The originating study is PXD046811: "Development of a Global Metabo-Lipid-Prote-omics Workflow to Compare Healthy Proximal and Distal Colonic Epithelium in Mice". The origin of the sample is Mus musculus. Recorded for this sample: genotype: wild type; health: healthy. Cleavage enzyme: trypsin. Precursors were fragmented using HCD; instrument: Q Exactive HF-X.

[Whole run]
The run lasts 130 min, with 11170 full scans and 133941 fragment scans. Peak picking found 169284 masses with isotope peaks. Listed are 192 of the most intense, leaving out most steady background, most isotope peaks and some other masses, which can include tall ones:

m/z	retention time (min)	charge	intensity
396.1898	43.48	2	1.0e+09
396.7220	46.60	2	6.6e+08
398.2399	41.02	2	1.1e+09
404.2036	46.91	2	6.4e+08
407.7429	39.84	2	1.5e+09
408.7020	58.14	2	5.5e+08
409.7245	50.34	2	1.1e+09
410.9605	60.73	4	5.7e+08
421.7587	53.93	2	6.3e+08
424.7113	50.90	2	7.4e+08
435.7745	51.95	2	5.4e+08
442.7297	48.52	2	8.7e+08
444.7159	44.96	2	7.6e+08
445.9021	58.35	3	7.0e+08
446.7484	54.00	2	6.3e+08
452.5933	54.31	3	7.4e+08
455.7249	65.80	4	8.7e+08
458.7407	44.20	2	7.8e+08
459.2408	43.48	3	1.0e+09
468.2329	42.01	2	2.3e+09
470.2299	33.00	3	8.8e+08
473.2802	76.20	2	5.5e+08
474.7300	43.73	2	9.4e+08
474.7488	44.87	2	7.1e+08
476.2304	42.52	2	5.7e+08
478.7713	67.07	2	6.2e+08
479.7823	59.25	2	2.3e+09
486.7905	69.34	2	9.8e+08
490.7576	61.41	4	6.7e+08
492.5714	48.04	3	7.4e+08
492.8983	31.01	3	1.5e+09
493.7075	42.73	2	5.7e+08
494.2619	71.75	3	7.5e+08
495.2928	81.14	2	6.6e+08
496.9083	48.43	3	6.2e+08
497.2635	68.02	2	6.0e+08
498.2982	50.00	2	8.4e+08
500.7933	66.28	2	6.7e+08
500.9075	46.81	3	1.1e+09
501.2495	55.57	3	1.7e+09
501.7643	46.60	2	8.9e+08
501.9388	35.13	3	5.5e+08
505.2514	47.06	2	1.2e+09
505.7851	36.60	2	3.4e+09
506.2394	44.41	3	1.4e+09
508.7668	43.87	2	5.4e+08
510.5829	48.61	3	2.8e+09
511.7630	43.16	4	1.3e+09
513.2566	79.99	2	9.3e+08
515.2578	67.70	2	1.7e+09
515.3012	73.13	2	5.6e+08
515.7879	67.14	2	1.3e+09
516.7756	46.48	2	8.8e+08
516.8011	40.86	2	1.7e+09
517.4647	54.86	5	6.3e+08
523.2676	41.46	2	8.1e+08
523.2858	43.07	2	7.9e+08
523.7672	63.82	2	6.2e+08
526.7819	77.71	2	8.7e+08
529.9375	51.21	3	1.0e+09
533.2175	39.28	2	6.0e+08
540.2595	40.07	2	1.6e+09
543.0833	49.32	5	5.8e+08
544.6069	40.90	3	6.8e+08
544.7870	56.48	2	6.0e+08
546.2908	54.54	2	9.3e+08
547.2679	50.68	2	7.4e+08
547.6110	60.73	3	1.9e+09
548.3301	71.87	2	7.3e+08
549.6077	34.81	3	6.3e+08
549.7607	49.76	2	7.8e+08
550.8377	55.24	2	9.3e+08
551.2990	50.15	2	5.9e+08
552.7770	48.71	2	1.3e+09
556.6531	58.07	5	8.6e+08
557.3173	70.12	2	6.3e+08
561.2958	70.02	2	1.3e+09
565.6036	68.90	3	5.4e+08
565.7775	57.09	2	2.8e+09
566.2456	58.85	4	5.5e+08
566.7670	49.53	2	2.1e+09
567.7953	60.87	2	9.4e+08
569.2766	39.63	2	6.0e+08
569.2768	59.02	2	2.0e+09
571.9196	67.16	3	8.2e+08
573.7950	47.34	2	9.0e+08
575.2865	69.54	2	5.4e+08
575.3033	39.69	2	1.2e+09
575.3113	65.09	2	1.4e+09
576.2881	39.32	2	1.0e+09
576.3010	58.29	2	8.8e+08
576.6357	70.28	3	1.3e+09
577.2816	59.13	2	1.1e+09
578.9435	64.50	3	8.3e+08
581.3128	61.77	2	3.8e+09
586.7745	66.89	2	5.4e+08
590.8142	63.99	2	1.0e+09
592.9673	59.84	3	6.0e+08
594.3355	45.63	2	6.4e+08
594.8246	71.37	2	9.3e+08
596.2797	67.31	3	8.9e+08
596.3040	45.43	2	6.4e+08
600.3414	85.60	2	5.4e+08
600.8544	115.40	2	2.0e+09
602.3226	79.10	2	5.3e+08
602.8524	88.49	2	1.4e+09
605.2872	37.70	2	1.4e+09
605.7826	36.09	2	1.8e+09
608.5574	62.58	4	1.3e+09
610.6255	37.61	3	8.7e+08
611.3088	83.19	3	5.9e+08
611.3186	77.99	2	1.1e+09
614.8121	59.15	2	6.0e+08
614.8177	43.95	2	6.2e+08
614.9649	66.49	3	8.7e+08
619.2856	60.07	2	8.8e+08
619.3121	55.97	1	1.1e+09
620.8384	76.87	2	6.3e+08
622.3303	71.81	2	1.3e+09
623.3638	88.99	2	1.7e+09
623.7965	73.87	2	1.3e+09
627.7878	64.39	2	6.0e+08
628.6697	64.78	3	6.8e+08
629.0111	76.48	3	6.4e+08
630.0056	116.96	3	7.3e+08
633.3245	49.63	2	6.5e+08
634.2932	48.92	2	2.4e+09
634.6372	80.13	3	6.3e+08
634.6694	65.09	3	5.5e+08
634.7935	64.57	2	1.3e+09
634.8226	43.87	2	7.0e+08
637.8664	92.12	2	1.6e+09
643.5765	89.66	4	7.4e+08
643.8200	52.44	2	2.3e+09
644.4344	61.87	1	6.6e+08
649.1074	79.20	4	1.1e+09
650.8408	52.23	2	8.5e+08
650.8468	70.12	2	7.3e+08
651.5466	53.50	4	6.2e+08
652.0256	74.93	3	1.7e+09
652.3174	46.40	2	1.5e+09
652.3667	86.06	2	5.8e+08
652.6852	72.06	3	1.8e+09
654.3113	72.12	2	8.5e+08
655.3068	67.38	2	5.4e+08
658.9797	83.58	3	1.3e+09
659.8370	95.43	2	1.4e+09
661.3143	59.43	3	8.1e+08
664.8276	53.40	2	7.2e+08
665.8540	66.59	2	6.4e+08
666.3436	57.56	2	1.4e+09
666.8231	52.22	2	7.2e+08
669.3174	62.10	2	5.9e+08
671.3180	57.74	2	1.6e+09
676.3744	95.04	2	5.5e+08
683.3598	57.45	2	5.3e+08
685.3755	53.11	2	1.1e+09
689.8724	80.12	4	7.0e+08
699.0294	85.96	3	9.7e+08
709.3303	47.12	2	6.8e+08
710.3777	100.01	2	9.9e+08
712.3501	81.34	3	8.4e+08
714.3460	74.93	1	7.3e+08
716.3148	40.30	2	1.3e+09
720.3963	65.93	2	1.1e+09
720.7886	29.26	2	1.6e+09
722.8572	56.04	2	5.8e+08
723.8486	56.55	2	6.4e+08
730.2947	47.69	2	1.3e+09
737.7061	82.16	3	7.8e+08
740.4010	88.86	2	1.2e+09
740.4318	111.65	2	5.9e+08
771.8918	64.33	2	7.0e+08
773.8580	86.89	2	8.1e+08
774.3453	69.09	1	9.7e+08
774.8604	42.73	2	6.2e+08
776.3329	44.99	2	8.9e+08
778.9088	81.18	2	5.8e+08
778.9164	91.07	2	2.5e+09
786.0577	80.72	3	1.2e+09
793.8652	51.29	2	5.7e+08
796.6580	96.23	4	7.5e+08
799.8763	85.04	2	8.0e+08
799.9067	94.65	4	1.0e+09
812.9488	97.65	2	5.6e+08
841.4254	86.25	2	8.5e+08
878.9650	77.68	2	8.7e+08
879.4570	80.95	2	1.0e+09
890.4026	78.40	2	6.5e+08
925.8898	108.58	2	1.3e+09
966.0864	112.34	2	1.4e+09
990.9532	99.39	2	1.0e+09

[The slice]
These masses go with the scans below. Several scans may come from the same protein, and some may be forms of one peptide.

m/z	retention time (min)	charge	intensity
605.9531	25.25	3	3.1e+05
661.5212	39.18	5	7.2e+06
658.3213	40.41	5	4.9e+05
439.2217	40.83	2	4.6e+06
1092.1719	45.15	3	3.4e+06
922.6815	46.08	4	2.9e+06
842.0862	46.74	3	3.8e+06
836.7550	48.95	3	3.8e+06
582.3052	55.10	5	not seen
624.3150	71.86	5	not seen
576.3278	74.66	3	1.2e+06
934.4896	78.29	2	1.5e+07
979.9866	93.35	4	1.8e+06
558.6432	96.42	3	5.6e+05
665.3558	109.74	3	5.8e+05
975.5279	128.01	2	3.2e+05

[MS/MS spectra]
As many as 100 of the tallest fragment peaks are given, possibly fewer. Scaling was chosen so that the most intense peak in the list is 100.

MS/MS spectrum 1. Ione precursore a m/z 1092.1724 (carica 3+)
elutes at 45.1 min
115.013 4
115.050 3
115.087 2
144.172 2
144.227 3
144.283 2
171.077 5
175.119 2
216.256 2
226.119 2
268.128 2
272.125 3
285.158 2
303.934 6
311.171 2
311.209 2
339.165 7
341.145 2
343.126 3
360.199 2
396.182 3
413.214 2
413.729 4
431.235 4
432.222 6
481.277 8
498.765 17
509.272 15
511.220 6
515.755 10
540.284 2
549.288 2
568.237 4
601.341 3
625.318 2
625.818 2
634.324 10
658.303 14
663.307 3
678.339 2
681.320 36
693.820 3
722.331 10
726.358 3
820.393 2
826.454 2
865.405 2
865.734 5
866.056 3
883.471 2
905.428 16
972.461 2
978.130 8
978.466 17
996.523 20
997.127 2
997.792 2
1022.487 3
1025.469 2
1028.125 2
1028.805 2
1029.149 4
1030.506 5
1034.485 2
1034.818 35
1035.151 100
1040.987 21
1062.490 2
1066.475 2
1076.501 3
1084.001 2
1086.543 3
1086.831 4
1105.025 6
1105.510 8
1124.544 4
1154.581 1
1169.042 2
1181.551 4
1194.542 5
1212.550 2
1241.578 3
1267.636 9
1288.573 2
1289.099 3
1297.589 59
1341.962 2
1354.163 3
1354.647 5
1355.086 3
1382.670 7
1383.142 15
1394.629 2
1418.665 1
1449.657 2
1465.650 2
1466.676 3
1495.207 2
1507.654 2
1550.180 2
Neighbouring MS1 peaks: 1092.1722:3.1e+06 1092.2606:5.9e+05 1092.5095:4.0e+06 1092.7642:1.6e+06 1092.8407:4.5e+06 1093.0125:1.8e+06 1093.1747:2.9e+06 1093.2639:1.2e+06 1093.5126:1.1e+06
Interpreted peaks: y1+ +R (175.119), y4+ +P[Oxidation]GS (432.222), y10+ (1030.506), y10++ (515.755), y13++ +P[Oxidation]GD (658.303), y14++ +A (693.820), y15++ +G (722.331), y17++ +PV (820.393), y19++ +P[Oxidation]G (905.428), y22++ +P[Oxidation]GT (1040.987), y23++ +A (1076.501), y24++ +G (1105.025), y25++ +Q (1169.042), y26++ +S (1212.550), y28++ +P[Oxidation]G (1297.589), y30++ +GL (1382.670), y32++ +PA (1466.676), y33++ +G (1495.207), y34+++ +P[Oxidation] (1034.818), b4+ (343.126), b6+ +PA (511.220), b7+ +G (568.237), b8+ +L (681.320), b12+ (1066.475), b14+ +GA (1194.542), b17+ +P[Oxidation]GT (1465.650), y5-H2O++ (272.125), y28-H2O++ (1288.573), y28-NH3++ (1289.099), b8-H2O+ (663.307), b13-H2O+ (1105.510), int. GPA (226.119), int. P[Oxidation]GP (268.128), int. GPVG (311.171), int. P[Oxidation]GPA (339.165), int. P[Oxidation]GPAGL (509.272), y34+++ 13C (1035.151)
Suggested sequence: GDP[Oxidation]GPAGLP[Oxidation]GSQGAP[Oxidation]GTP[Oxidation]GPVGAP[Oxidation]GDAGQRGEP[Oxidation]GSR
How sure: 70%
Other possibilities: none
Protein: Collagen alpha-2(V) chain (Col5a2, Q3U962), if the peptide is right

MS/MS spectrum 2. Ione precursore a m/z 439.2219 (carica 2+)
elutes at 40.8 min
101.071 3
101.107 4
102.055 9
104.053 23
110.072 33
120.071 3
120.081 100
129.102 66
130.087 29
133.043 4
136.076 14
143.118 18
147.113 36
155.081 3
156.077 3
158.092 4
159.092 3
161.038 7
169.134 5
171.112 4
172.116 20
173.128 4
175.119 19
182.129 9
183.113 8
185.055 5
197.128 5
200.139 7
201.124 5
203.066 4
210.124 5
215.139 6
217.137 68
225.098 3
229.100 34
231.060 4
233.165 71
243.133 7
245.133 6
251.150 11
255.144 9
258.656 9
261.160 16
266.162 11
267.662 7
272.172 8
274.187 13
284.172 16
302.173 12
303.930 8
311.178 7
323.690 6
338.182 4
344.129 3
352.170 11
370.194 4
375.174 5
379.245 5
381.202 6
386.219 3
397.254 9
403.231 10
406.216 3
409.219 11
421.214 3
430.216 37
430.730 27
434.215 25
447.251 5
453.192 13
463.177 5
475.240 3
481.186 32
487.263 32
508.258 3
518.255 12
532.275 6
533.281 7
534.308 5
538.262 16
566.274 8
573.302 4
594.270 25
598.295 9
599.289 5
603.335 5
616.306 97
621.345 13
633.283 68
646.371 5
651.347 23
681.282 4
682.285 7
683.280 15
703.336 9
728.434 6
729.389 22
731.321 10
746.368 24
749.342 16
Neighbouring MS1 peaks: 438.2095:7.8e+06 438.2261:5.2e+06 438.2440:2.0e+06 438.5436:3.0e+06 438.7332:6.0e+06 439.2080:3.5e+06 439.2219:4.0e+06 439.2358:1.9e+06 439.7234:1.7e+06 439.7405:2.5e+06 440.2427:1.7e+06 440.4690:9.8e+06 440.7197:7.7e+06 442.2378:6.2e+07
Interpreted peaks: y1+ +K (147.113), y2+ +H (284.172), y3+ +L (397.254), y4+ +H (534.308), y4++ (267.662), y5+ +S (621.345), y5++ (311.178), b3+ +C[Pyro-carbamidomethyl]IS (344.129), b4+ +H (481.186), b5+ +L (594.270), b6+ +H (731.321), y1-H2O+ (129.102), y1-NH3+ (130.087), y2-H2O+ (266.162), y3-H2O+ (379.245), y5-H2O+ (603.335), y5-H2O++ (302.173), b4-H2O+ (463.177), a2+ (229.100), a4+ (453.192), a5+ (566.274), a6+ (703.336), precursor-H2O++ (430.216), int. ISH (338.182), int. SHLH (475.240), imm(K) (101.107), imm(H) (110.072)
Suggested sequence: C[Pyro-carbamidomethyl]ISHLHK
How sure: 70%
Other possibilities: none
Protein: Scaffold attachment factor B1 (Safb, D3YXK2), if the peptide is right

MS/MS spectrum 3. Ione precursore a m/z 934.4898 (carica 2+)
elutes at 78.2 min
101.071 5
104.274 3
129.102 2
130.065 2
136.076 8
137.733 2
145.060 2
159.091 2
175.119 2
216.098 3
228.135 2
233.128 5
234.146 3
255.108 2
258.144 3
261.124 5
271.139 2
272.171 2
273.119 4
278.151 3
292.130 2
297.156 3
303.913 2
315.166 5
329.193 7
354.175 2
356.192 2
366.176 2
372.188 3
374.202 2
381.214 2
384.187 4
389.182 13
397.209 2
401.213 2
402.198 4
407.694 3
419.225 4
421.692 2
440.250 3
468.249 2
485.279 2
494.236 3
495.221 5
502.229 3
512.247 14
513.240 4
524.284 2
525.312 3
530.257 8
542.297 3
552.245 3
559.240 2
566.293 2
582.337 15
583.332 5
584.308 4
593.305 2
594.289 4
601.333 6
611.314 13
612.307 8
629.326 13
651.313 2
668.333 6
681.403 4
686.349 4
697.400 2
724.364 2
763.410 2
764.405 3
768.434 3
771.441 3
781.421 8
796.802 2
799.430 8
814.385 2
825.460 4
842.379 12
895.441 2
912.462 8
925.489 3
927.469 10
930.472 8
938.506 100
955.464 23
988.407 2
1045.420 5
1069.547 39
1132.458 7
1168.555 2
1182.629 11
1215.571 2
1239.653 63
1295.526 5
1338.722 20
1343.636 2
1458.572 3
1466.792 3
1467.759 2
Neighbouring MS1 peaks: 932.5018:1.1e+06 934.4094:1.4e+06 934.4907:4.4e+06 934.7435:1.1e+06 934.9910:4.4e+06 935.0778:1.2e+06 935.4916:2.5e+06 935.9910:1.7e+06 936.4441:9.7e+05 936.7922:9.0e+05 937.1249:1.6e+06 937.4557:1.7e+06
Interpreted peaks: y1+ +R (175.119), y2+ +P (272.171), y3+ +G (329.193), y5+ +PV (525.312), y6+ +G (582.337), y7+ +V (681.403), y8+ +S (768.434), y9+ +G (825.460), y10+ +P[Oxidation] (938.506), y11+ +M (1069.547), y12+ +L (1182.629), y13+ +G (1239.653), y14+ +V (1338.722), y15+ +Q (1466.792), b2+ +SG (145.060), b3+ +L (258.144), b4+ +G (315.166), b5+ +S (402.198), b6+ +Q (530.257), b7+ +V (629.326), b8+ +G (686.349), b9+ +L (799.430), b10+ +M (930.472), b4-H2O+ (297.156), b5-H2O+ (384.187), b6-H2O+ (512.247), b7-H2O+ (611.314), b8-H2O+ (668.333), b9-H2O+ (781.421), b10-H2O+ (912.462), a5+ (374.202), a7+ (601.333), a9+ (771.441), precursor-H2O++ (925.489), int. SQ (216.098), int. QV (228.135), int. GSQ-H2O (255.108), int. GSQ (273.119), int. GSQV (372.188), imm(Q) (101.071)
Suggested sequence: SGLGSQVGLMP[Oxidation]GSVGPVGPR
How sure: 99%
Other possibilities: none
Protein: Collagen alpha-2(V) chain (Col5a2, Q3U962)
Looks chimeric with: TREDGPWIPYQYYSGSC[Carbamidomethyl]ENTYSK/3 at m/z 934.41, with y2+ (234.146), y3+ (397.209), b4+ (502.229), b7+ (842.379), b8+ (955.464), y8+ (988.407), y9+ (1045.420), y10+ (1132.458), y11+ (1295.526), b11+ (1343.636)

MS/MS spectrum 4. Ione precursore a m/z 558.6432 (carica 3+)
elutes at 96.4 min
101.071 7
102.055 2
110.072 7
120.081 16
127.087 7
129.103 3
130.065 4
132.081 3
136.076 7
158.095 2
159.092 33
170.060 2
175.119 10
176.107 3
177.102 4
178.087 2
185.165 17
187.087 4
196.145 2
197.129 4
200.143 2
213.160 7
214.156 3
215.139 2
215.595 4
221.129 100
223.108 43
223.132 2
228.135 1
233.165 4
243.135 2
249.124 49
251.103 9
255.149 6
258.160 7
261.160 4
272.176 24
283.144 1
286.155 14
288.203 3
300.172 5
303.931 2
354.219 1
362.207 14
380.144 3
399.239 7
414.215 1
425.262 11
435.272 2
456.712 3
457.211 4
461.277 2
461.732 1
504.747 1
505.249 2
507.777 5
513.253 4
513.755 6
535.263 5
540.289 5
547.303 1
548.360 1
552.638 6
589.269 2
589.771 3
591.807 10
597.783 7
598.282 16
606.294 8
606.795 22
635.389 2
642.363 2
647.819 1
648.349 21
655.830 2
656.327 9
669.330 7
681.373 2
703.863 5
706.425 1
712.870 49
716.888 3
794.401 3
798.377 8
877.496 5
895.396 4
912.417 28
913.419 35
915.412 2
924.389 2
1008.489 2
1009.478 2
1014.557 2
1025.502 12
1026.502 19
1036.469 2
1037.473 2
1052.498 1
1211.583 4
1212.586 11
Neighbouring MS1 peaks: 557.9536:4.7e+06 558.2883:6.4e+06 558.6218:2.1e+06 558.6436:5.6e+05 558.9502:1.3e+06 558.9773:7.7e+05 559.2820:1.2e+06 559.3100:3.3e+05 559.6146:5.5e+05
Interpreted peaks: y1+ +R (175.119), y3+ +LF (435.272), y4+ +L (548.360), y5+ +S (635.389), y6+ +A (706.425), y8+ +GN (877.496), y9+ +H (1014.557), y9++ (507.777), y12++ +SFL (681.373), y13++ +A (716.888), y1-NH3+ (158.095), b6-H2O+ (642.363), a1+ (101.071), a2+ (214.156), precursor-H2O+++ (552.638), imm(H) (110.072), imm(F) (120.081)
Suggested sequence: QLASFLHGNASLLFR
How sure: 90%
Other possibilities: none
Protein: Breast cancer anti-estrogen resistance protein 1 (Bcar1, Q61140)
Looks chimeric with: TFLVWINEEDHLR/3 at m/z 557.96, with b2+ (249.124), y2+ (288.203), b3+ (362.207), y3+ (425.262), b4+ (461.277), y4+ (540.289), y5+ (669.330), y6+ (798.377), y7+ (912.417), y8+ (1025.502), y9+ (1211.583)

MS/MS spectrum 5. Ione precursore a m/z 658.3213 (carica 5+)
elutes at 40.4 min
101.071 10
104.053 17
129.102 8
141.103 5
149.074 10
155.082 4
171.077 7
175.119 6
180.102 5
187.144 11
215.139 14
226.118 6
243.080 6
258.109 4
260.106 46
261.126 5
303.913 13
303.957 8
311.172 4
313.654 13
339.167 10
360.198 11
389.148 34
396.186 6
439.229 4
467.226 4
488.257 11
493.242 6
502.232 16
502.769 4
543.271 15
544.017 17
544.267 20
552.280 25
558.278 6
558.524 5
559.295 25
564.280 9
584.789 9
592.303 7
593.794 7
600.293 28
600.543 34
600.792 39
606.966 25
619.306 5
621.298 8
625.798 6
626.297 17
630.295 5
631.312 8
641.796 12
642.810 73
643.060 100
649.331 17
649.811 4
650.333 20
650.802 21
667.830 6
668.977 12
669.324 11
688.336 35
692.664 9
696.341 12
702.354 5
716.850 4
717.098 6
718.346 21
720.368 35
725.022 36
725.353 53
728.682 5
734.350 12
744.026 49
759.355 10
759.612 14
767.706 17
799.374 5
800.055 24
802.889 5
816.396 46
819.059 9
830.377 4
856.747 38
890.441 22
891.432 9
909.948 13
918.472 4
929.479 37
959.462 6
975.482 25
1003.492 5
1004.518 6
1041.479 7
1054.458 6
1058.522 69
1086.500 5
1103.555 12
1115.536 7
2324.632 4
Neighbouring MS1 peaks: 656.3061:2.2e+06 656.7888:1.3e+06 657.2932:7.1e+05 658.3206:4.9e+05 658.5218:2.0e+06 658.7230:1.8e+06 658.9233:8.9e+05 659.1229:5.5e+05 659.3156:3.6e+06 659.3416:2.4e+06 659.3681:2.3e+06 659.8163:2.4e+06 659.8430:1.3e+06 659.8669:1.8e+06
Interpreted peaks: y1+ +R (175.119), y6+ (626.297), y6++ (313.654), y12++ (619.306), y13++ +P (667.830), y14++ +G (696.341), y18++ (909.948), y18+++ (606.966), y20+++ +GE (668.977), y21+++ +A (692.664), y22+++ +P (725.022), y23+++ +G (744.026), y24+++ +A (767.706), y25+++ +P (800.055), y26+++ +G (819.059), y27+++ +P[Oxidation] (856.747), b7+ (592.303), b8+ +G (649.331), b9+ +A (720.368), b11+ +P[Oxidation]G (890.441), b13+ +PA (1058.522), b14+ +G (1115.536), y16-NH3++ (816.396), b8-H2O+ (631.312), b9-H2O+ (702.354), a2+ (129.102), int. GPA (226.118), int. AGE (258.109), int. AP[Oxidation]GP (339.167), int. P[Oxidation]GPAG (396.186), int. PAGAP[Oxidation]G (467.226), int. P[Oxidation]PGPAG (493.242), y22+++ 13C (725.353)
Suggested sequence: VGP[Oxidation]PGPAGAP[Oxidation]GPAGPAGEP[Oxidation]GKEGPP[Oxidation]GLRGDP[Oxidation]GSHGR
How sure: 40%
Other possibilities: none
Protein: Collagen alpha-2(V) chain (Col5a2, Q3U962), if the peptide is right

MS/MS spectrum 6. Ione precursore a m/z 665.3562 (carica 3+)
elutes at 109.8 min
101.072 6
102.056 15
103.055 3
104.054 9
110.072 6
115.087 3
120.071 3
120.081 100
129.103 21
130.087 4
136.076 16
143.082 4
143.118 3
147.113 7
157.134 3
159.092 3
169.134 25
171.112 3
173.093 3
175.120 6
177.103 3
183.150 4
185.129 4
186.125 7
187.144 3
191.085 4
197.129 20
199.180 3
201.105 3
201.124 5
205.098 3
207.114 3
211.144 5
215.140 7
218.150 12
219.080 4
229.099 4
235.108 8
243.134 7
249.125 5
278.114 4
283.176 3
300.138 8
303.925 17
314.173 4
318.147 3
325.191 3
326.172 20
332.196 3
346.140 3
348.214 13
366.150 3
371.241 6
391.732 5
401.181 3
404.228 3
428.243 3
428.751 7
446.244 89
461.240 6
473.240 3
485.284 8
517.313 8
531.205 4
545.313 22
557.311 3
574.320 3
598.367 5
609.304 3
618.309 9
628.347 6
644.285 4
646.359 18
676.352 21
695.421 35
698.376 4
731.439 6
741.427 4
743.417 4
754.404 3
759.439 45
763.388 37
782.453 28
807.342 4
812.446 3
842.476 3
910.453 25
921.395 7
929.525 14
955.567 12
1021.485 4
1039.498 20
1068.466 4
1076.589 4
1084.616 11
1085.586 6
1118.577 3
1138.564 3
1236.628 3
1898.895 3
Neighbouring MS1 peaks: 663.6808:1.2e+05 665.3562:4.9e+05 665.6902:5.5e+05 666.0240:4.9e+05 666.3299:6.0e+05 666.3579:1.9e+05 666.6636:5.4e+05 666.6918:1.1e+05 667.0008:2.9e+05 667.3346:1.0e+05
Interpreted peaks: y1+ +K (147.113), y2+ +A (218.150), y4+ +PM (446.244), y5+ +V (545.313), y6+ +M (676.352), y7+ +S (763.388), y8+ +F (910.453), y9+ +E (1039.498), y10+ +V (1138.564), y11++ +P (618.309), b2+ +GK (186.125), b4+ +FA (404.228), b5+ +L (517.313), b6+ +E (646.359), b7+ +I (759.439), b8++ +P (428.751), b9+ +V (955.567), b10+ +E (1084.616), y1-H2O+ (129.103), y1-NH3+ (130.087), y2-NH3+ (201.124), y9-H2O+ (1021.485), y11-H2O++ (609.304), b6-H2O+ (628.347), b7-H2O+ (741.427), int. AL-CO (157.134), int. PV-CO (169.134), int. IP-CO (183.150), int. AL (185.129), int. SM-CO (191.085), int. PV (197.129), int. PM-CO (201.105), int. FS-CO (207.114), int. IP (211.144), int. LE-CO (215.140), int. SM (219.080), int. PM (229.099), int. FS (235.108), int. LE (243.134), int. PMA (300.138), int. ALE (314.173), int. SMV (318.147), int. PVE (326.172), int. FAL (332.196), int. FSM (366.150), int. FALE (461.240), int. PVEF (473.240), imm(E) (102.056), imm(M) (104.054), imm(F) (120.081)
Suggested sequence: GKFALEIPVEFSMVPMAK
How sure: 99%
Other possibilities: none
Protein: Murinoglobulin-1 (Mug1, P28665)
Looks chimeric with: ATENDIYNFFSPLNPVR/3 at m/z 666.33, with b2+ (173.093), y1+ (175.120), y3+ (371.241), y4+ (485.284), b5+ (531.205), y5+ (598.367), b6+ (644.285), y6+ (695.421), y7+ (782.453), b8+ (921.395), y8+ (929.525), b9+ (1068.466), y9+ (1076.589)

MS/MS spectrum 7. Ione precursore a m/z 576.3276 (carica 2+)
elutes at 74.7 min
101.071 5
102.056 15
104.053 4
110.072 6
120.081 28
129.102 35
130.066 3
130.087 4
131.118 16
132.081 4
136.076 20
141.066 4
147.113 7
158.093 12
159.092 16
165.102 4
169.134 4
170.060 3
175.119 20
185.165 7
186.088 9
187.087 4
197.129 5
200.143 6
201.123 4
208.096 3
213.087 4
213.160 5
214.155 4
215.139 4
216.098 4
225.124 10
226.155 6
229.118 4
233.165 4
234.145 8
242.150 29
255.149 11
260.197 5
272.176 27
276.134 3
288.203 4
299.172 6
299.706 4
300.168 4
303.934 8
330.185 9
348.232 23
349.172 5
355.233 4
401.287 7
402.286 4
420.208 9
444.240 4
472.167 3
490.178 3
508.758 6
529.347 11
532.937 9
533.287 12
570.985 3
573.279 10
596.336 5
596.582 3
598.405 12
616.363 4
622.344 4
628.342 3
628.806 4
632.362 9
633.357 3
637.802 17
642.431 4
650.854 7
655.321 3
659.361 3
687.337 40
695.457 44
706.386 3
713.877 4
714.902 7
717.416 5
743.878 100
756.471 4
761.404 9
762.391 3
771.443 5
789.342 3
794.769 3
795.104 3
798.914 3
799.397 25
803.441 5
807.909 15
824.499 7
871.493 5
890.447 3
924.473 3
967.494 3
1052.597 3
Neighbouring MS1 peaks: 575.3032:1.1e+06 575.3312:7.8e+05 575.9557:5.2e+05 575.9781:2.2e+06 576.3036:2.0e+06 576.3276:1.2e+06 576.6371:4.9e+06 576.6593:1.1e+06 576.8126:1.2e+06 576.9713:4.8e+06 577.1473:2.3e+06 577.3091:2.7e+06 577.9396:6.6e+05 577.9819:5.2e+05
Interpreted peaks: no ion series assigned
Suggested sequence: unidentified
Seems to contain ions of: FKQISQAYEVLADSK/3 at m/z 576.30, with y1+ (147.113), y2+ (234.145), y3+ (349.172), y4+ (420.208), y6+ (632.362), y7+ (761.404), b7+ (803.441), y8+ (924.473)

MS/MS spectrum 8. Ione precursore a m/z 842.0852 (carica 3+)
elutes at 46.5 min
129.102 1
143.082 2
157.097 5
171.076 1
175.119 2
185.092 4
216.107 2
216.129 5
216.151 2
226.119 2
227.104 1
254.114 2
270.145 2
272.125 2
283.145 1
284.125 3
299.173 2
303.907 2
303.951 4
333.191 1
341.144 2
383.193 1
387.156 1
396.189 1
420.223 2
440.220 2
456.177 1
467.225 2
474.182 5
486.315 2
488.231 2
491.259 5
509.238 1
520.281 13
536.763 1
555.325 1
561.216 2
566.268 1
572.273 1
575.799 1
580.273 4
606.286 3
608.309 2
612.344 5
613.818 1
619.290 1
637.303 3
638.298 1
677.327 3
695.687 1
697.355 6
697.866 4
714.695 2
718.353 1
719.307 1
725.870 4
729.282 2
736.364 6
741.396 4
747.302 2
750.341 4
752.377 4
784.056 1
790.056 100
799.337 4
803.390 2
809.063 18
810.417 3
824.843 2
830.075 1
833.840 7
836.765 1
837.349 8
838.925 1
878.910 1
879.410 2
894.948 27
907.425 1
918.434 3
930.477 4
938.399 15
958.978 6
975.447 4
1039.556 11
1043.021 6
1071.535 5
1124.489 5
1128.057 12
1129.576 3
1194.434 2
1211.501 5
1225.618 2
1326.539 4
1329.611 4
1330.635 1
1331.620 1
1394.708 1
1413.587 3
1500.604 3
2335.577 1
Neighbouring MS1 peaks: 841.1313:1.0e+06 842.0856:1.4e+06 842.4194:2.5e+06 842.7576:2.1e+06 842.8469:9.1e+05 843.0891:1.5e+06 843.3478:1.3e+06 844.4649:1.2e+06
Interpreted peaks: y1+ +R (175.119), y5+ (555.325), y6+ +G (612.344), y7+ +E (741.396), y10+ +P[Oxidation]GK (1039.556), y10++ (520.281), y12+ +GE (1225.618), y14++ +PA (697.355), y15++ +G (725.870), y19++ (894.948), y21++ +GA (958.978), y23++ +PA (1043.021), y24++ +G (1071.535), y25++ +P[Oxidation] (1128.057), y26+++ +P[Oxidation] (790.056), y27+++ +G (809.063), b2+ +VG (157.097), b3+ +P[Oxidation] (270.145), b4+ +P[Oxidation] (383.193), b5+ +G (440.220), b7+ +PA (608.309), b9+ +GA (736.364), y11-H2O++ (575.799), y16-H2O++ (752.377), b9-H2O+ (718.353), a2+ (129.102), int. GPA (226.119), int. GP[Oxidation]P[Oxidation] (284.125), int. P[Oxidation]GK (299.173), int. GP[Oxidation]P[Oxidation]G (341.144), int. P[Oxidation]GPAG (396.189), int. P[Oxidation]GPAGA (467.225), int. P[Oxidation]P[Oxidation]GPAG (509.238)
Suggested sequence: VGP[Oxidation]P[Oxidation]GPAGAP[Oxidation]GPAGPAGEP[Oxidation]GKEGPP[Oxidation]GLR
How sure: 65%
Other possibilities: none
Protein: Collagen alpha-2(V) chain (Col5a2, Q3U962), if the peptide is right

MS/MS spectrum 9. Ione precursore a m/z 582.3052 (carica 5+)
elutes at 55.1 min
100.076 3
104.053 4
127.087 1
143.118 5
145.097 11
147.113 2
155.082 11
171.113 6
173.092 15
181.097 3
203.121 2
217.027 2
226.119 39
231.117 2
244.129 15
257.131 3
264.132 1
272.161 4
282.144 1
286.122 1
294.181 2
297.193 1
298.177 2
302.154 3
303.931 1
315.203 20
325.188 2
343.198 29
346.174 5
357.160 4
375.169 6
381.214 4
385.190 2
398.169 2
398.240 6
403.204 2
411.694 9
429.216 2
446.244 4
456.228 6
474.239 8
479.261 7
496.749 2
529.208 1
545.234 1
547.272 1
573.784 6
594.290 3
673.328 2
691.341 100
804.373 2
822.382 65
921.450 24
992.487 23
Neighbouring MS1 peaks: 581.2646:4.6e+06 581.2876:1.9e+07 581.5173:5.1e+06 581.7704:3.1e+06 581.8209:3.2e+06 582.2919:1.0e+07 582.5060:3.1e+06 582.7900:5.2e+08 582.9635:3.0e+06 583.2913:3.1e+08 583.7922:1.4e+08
Interpreted peaks: no ion series assigned
Suggested sequence: unknown

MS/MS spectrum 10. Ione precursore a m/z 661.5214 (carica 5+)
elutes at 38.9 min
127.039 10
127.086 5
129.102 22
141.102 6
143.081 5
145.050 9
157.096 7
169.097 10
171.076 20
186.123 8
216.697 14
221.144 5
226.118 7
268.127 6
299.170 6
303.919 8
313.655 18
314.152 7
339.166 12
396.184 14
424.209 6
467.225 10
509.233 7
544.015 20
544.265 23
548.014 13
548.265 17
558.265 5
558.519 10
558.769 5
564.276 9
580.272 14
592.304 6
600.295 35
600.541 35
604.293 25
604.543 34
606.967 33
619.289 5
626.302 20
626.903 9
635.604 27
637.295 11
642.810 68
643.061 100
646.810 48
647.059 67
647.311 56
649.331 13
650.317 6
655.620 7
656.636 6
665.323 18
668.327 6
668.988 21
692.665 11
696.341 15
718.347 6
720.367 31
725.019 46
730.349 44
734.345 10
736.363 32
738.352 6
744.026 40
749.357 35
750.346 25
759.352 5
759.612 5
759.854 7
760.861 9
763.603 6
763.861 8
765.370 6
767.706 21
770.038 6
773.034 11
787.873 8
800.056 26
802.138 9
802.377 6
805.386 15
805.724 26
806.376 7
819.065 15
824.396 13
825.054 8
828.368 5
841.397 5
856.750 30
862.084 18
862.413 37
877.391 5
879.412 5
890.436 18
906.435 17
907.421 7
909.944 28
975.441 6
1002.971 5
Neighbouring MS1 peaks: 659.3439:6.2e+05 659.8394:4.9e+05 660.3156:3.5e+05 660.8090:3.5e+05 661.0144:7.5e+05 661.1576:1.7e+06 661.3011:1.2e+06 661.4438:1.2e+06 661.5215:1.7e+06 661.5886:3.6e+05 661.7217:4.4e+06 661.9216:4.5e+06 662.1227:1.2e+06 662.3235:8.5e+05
Interpreted peaks: y6+ (626.302), y6++ (313.655), y14++ (696.341), y15++ +E (760.861), y18++ +P[Oxidation]GK (909.944), y18+++ (606.967), y20++ +GE (1002.971), y20+++ (668.988), y21+++ +A (692.665), y22+++ +P (725.019), y23+++ +G (744.026), y24+++ +A (767.706), y25+++ +P[Oxidation] (805.386), y26+++ +G (824.396), y27+++ +P (856.750), b2+ +VG (157.096), b8+ (665.323), b9+ +A (736.363), b11+ +PG (890.436), b8-H2O+ (647.311), b9-H2O+ (718.347), a2+ (129.102), int. GPA (226.118), int. P[Oxidation]GP (268.127), int. P[Oxidation]GK (299.170), int. P[Oxidation]GPA (339.166), int. P[Oxidation]GPAGA (467.225), int. P[Oxidation]P[Oxidation]GPAG (509.233), y25+++ 13C (805.724)
Suggested sequence: VGP[Oxidation]P[Oxidation]GPAGAPGP[Oxidation]AGPAGEP[Oxidation]GKEGPP[Oxidation]GLRGDP[Oxidation]GSHGR
How sure: 15%
Other possibilities: VGP[Oxidation]P[Oxidation]GPAGAP[Oxidation]GPAGPAGEP[Oxidation]GKEGP[Oxidation]PGLRGDP[Oxidation]GSHGR, 10%; VGPP[Oxidation]GPAGAP[Oxidation]GP[Oxidation]AGPAGEP[Oxidation]GKEGP[Oxidation]PGLRGDP[Oxidation]GSHGR, 10%
Too few site-determining ions to place the modification firmly.
Protein: Collagen alpha-2(V) chain (Col5a2, Q3U962), if the peptide is right

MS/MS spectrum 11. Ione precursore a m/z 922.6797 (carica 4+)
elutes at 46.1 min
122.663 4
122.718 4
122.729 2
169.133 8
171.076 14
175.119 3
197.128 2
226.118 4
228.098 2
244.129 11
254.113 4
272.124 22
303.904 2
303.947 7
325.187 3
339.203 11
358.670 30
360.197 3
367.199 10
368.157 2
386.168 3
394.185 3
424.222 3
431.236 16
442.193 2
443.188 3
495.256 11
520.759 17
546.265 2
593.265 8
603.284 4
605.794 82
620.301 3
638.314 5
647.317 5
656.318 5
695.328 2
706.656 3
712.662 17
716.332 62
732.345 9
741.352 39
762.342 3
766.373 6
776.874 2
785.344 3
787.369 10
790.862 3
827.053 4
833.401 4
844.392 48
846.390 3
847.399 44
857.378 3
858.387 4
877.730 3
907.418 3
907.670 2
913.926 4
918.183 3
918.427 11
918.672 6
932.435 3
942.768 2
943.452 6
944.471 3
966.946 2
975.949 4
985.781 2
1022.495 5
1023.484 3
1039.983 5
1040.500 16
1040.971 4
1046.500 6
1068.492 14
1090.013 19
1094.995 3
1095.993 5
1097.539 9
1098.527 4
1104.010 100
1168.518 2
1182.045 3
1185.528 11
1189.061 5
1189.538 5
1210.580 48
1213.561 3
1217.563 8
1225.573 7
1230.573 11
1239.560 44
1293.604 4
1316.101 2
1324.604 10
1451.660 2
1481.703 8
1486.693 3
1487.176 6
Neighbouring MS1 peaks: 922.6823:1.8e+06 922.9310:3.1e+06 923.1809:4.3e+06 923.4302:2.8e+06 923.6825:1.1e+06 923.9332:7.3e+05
Interpreted peaks: y1+ +R (175.119), y3+ +GQ (360.197), y4+ +A (431.236), y5+ +D (546.265), y6+ +G (603.284), y7+ +P[Oxidation] (716.332), y7++ (358.670), y8+ +A (787.369), y8++ (394.185), y9+ +G (844.392), y10+ +V (943.452), y11+ +P (1040.500), y11++ (520.759), y12+ +G (1097.539), y13+ +P[Oxidation] (1210.580), y13++ (605.794), y14++ +T (656.318), y16+ +P[Oxidation]G (1481.703), y16++ (741.352), y17++ +A (776.874), b9+ (857.378), b12+ +RGD (1185.528), b12++ (593.265), b16++ (762.342), b17++ +G (790.862), b18++ +L (847.399), b20++ +P[Oxidation]G (932.435), b21++ +S (975.949), b22++ +Q (1039.983), b23++ +G (1068.492), b23+++ (712.662), b24++ +A (1104.010), b27++ +P[Oxidation]GT (1239.560), b29++ +P[Oxidation]G (1324.604), b33++ (1486.693), y11-H2O+ (1022.495), y11-NH3+ (1023.484), y14-H2O+ (1293.604), y14-H2O++ (647.317), y16-H2O++ (732.345), b21-H2O++ (966.946), b24-H2O++ (1094.995), b27-H2O++ (1230.573), b29-NH3++ (1316.101), precursor-H2O++++ (918.183), precursor-NH3++++ (918.427), int. PV-CO (169.133), int. P[Oxidation]G (171.076), int. PV (197.128), int. GPA (226.118), int. P[Oxidation]GT-H2O (254.113), int. P[Oxidation]GT (272.124), int. PVGA (325.187), int. PAGL (339.203), int. P[Oxidation]GPV (367.199), int. P[Oxidation]GSQ (386.168), int. P[Oxidation]GPVG (424.222), int. P[Oxidation]GTP[Oxidation]G (442.193), int. P[Oxidation]GSQG (443.188), int. P[Oxidation]GPVGA (495.256), precursor-NH3++++ 13C (918.672)
Suggested sequence: DGAVGERGDRGDP[Oxidation]GPAGLP[Oxidation]GSQGAP[Oxidation]GTP[Oxidation]GPVGAP[Oxidation]GDAGQR
How sure: 60%
Other possibilities: DGVAGERGDRGDP[Oxidation]GPAGLP[Oxidation]GSQGAP[Oxidation]GTP[Oxidation]GPVGAP[Oxidation]GDAGQR, 10%
Two adjacent residues could be the other way round.
Protein: Collagen alpha-2(V) chain (Col5a2, Q3U962), if the peptide is right

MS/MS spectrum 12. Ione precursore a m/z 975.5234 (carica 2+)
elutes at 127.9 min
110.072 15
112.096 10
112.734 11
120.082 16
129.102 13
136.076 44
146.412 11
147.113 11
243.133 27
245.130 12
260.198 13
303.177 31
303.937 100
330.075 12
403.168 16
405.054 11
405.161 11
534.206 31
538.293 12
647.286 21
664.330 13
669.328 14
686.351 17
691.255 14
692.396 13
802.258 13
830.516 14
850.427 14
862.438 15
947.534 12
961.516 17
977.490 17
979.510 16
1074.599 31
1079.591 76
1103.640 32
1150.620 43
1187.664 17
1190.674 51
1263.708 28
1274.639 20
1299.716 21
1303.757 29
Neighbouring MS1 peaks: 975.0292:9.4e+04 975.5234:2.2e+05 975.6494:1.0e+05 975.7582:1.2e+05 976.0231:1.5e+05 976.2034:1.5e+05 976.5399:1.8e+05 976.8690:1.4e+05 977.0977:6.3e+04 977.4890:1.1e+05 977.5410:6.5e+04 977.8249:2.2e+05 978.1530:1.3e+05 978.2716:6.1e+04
Interpreted peaks: y1+ +K (147.113), y2+ +I (260.198), y6+ (692.396), y10+ (1103.640), y11+ +S (1190.674), y12+ +L (1303.757), b2+ +IM (245.130), b3+ +C[Carbamidomethyl] (405.161), b4+ +E (534.206), b5+ +I (647.286), y1-H2O+ (129.102), imm(F) (120.082)
Suggested sequence: IMC[Carbamidomethyl]EILSGLQLGDFLIK
How sure: 99%
Other possibilities: none
Protein: Histidine--tRNA ligase, mitochondrial (Hars2, Q99KK9)

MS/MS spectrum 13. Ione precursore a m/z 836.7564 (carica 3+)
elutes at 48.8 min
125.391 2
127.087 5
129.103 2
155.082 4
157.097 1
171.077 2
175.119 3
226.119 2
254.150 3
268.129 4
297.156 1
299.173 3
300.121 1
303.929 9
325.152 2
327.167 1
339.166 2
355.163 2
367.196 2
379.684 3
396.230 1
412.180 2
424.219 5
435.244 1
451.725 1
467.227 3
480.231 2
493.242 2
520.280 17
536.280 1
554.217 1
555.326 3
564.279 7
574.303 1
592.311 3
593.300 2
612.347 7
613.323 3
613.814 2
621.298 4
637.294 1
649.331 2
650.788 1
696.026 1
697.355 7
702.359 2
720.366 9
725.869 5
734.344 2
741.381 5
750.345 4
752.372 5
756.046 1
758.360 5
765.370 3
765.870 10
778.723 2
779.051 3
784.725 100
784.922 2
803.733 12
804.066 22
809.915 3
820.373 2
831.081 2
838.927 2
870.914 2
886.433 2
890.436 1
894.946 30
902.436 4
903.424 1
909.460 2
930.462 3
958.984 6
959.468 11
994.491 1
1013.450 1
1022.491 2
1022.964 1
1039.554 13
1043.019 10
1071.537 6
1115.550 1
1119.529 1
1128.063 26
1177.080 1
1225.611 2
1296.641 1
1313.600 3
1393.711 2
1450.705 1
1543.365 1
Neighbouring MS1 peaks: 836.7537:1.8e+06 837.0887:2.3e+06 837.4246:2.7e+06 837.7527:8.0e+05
Interpreted peaks: y1+ +R (175.119), y5+ (555.326), y6+ +G (612.347), y7+ +E (741.381), y8++ +K (435.244), y10+ +P[Oxidation]G (1039.554), y10++ (520.280), y12+ +GE (1225.611), y12++ (613.323), y13+ +A (1296.641), y14+ +P (1393.711), y14++ (697.355), y15++ +G (725.869), y17++ +PA (809.915), y19++ +P[Oxidation]G (894.946), y20++ +A (930.462), y21++ +G (958.984), y22++ +A (994.491), y23++ +P (1043.019), y24++ +G (1071.537), y25++ +P[Oxidation] (1128.063), y26+++ +P (784.725), y27+++ +G (803.733), b2+ +VG (157.097), b3+ +P (254.150), b4+ +P[Oxidation] (367.196), b5+ +G (424.219), b7+ +PA (592.311), b8+ +G (649.331), b9+ +A (720.366), b11+ +P[Oxidation]G (890.436), b14+ +PAG (1115.550), y16-H2O++ (752.372), y19-NH3++ (886.433), y25-NH3++ (1119.529), b7-H2O+ (574.303), b9-H2O+ (702.359), a2+ (129.103), precursor-NH3+++ (831.081), int. GP-CO (127.087), int. GP (155.082), int. P[Oxidation]G (171.077), int. GPA (226.119), int. GPP[Oxidation] (268.129), int. PAGA (297.156), int. P[Oxidation]GK (299.173), int. GEP[Oxidation] (300.121), int. GPP[Oxidation]G (325.152), int. P[Oxidation]GPA (339.166), int. PAGE (355.163), int. P[Oxidation]GPAGA (467.227), int. PP[Oxidation]GPAG (493.242), y27+++ 13C (804.066)
Suggested sequence: VGPP[Oxidation]GPAGAP[Oxidation]GPAGPAGEP[Oxidation]GKEGPP[Oxidation]GLR
How sure: 70%
Other possibilities: none
Protein: Collagen alpha-2(V) chain (Col5a2, Q3U962), if the peptide is right

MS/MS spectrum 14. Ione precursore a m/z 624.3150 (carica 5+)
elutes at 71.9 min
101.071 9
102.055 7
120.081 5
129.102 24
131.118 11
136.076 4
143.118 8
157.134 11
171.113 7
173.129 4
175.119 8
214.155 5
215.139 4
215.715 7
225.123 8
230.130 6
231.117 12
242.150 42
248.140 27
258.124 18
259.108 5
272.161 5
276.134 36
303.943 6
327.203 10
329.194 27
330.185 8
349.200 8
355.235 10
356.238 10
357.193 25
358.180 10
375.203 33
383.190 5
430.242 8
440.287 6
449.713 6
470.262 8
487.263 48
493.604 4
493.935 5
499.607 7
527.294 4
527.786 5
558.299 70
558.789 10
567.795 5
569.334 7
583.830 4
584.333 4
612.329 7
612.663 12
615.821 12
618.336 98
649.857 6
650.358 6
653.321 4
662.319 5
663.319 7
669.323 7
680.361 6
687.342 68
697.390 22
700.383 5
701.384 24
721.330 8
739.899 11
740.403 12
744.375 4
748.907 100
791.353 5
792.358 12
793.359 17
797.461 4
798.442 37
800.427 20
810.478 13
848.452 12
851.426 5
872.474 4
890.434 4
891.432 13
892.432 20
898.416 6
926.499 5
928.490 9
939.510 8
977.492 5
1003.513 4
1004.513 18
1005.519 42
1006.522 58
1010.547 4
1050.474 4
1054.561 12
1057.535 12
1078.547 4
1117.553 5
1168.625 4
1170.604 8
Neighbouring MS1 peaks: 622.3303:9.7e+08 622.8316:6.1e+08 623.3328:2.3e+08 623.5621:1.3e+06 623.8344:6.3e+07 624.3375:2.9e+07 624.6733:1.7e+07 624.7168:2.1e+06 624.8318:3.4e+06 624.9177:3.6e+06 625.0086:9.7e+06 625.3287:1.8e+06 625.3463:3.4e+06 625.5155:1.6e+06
Interpreted peaks: no ion series assigned
Suggested sequence: no confident match

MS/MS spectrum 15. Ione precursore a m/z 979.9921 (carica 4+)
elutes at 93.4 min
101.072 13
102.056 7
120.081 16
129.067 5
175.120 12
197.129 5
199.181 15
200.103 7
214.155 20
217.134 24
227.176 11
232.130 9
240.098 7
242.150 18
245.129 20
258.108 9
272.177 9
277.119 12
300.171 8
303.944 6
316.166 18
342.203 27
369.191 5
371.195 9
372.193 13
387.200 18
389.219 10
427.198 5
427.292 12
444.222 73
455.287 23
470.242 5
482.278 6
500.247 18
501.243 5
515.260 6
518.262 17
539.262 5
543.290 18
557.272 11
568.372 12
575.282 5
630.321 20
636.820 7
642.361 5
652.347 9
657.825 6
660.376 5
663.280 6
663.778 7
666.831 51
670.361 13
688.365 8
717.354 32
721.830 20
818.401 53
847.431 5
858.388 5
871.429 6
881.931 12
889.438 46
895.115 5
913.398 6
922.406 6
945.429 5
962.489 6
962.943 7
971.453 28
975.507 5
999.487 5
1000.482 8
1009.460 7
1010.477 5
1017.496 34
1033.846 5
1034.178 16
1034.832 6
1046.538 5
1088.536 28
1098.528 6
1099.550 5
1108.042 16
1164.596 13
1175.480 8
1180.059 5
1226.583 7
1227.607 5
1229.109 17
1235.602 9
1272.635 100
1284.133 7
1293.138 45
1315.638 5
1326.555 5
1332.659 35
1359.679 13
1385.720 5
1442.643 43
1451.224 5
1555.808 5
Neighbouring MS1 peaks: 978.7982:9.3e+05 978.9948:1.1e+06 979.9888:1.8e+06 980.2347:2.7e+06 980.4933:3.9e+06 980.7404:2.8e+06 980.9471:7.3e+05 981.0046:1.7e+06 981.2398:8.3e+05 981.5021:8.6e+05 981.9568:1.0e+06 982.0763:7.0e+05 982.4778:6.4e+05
Interpreted peaks: y1+ +R (175.120), y3+ +PD (387.200), y4+ +G (444.222), y5+ +V (543.290), y6+ +S (630.321), y7+ +S (717.354), y8+ +T (818.401), y9+ +A (889.438), y10+ +Q (1017.496), y11+ +A (1088.536), y12+ +F (1235.602), y13+ +P (1332.659), y13++ (666.831), b2+ +IL (227.176), b3+ +D (342.203), b4+ +I (455.287), b5+ +L (568.372), b12+ (1359.679), b14+ +PV (1555.808), b20++ (1108.042), b21++ +L (1164.596), b22++ +E (1229.109), b23++ +Q (1293.138), b28+++ (1033.846), y3-H2O+ (369.191), y4-NH3+ (427.198), y9-H2O+ (871.429), y10-H2O+ (999.487), y10-H2O++ (500.247), y13-NH3+ (1315.638), y13-H2O++ (657.825), b17-H2O++ (962.489), b23-H2O++ (1284.133), a2+ (199.181), a4+ (427.292), int. PV (197.129), int. AQ (200.103), int. PF-CO (217.134), int. EQ-H2O (240.098), int. PF (245.129), int. EQ (258.108), int. PFA (316.166), int. LEQ (371.195), int. PFAQA (515.260), imm(Q) (101.072), imm(E) (102.056), imm(F) (120.081), b28+++ 13C (1034.178)
Suggested sequence: ILDILGETC[Carbamidomethyl]KSEPVKEEGSELEQPFAQATSSVGPDR
How sure: 90%
Other possibilities: none
Protein: Scaffold attachment factor B1 (Safb, D3YXK2) (or a close relative)

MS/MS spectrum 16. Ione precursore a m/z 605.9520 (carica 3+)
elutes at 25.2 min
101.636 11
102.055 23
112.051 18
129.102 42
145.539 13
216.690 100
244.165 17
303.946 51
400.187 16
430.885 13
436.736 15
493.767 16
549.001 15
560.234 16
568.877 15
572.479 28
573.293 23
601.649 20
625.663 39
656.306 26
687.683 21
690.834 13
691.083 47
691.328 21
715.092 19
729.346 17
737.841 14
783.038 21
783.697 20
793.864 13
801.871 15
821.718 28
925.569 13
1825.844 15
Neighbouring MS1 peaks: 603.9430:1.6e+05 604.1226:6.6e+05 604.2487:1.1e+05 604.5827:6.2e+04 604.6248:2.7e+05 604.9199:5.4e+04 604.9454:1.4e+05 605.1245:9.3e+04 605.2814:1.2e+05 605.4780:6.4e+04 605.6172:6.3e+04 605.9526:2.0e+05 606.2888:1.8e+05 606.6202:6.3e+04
Interpreted peaks: no ion series assigned
Suggested sequence: not identified

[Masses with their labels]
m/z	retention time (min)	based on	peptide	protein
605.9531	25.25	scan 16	unlabelled	-
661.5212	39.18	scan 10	VGP[Oxidation]P[Oxidation]GPAGAPGP[Oxidation]AGPAGEP[Oxidation]GKEGPP[Oxidation]GLRGDP[Oxidation]GSHGR (only a guess)	Col5a2, if the peptide is right
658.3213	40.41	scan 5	VGP[Oxidation]PGPAGAP[Oxidation]GPAGPAGEP[Oxidation]GKEGPP[Oxidation]GLRGDP[Oxidation]GSHGR (only a guess)	Col5a2, if the peptide is right
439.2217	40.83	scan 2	C[Pyro-carbamidomethyl]ISHLHK (uncertain)	Safb, if the peptide is right
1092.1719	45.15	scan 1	GDP[Oxidation]GPAGLP[Oxidation]GSQGAP[Oxidation]GTP[Oxidation]GPVGAP[Oxidation]GDAGQRGEP[Oxidation]GSR (uncertain)	Col5a2, if the peptide is right
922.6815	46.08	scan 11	DGAVGERGDRGDP[Oxidation]GPAGLP[Oxidation]GSQGAP[Oxidation]GTP[Oxidation]GPVGAP[Oxidation]GDAGQR (uncertain)	Col5a2, if the peptide is right
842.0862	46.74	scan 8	VGP[Oxidation]P[Oxidation]GPAGAP[Oxidation]GPAGPAGEP[Oxidation]GKEGPP[Oxidation]GLR (uncertain)	Col5a2, if the peptide is right
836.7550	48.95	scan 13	VGPP[Oxidation]GPAGAP[Oxidation]GPAGPAGEP[Oxidation]GKEGPP[Oxidation]GLR (uncertain)	Col5a2, if the peptide is right
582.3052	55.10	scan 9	unlabelled	-
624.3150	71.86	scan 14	unlabelled	-
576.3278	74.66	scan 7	unlabelled	-
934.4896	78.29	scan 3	SGLGSQVGLMP[Oxidation]GSVGPVGPR	Col5a2
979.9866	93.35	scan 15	ILDILGETC[Carbamidomethyl]KSEPVKEEGSELEQPFAQATSSVGPDR	Safb (or a close relative)
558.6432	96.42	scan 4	QLASFLHGNASLLFR	Bcar1
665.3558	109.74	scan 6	GKFALEIPVEFSMVPMAK	Mug1
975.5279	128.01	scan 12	IMC[Carbamidomethyl]EILSGLQLGDFLIK	Hars2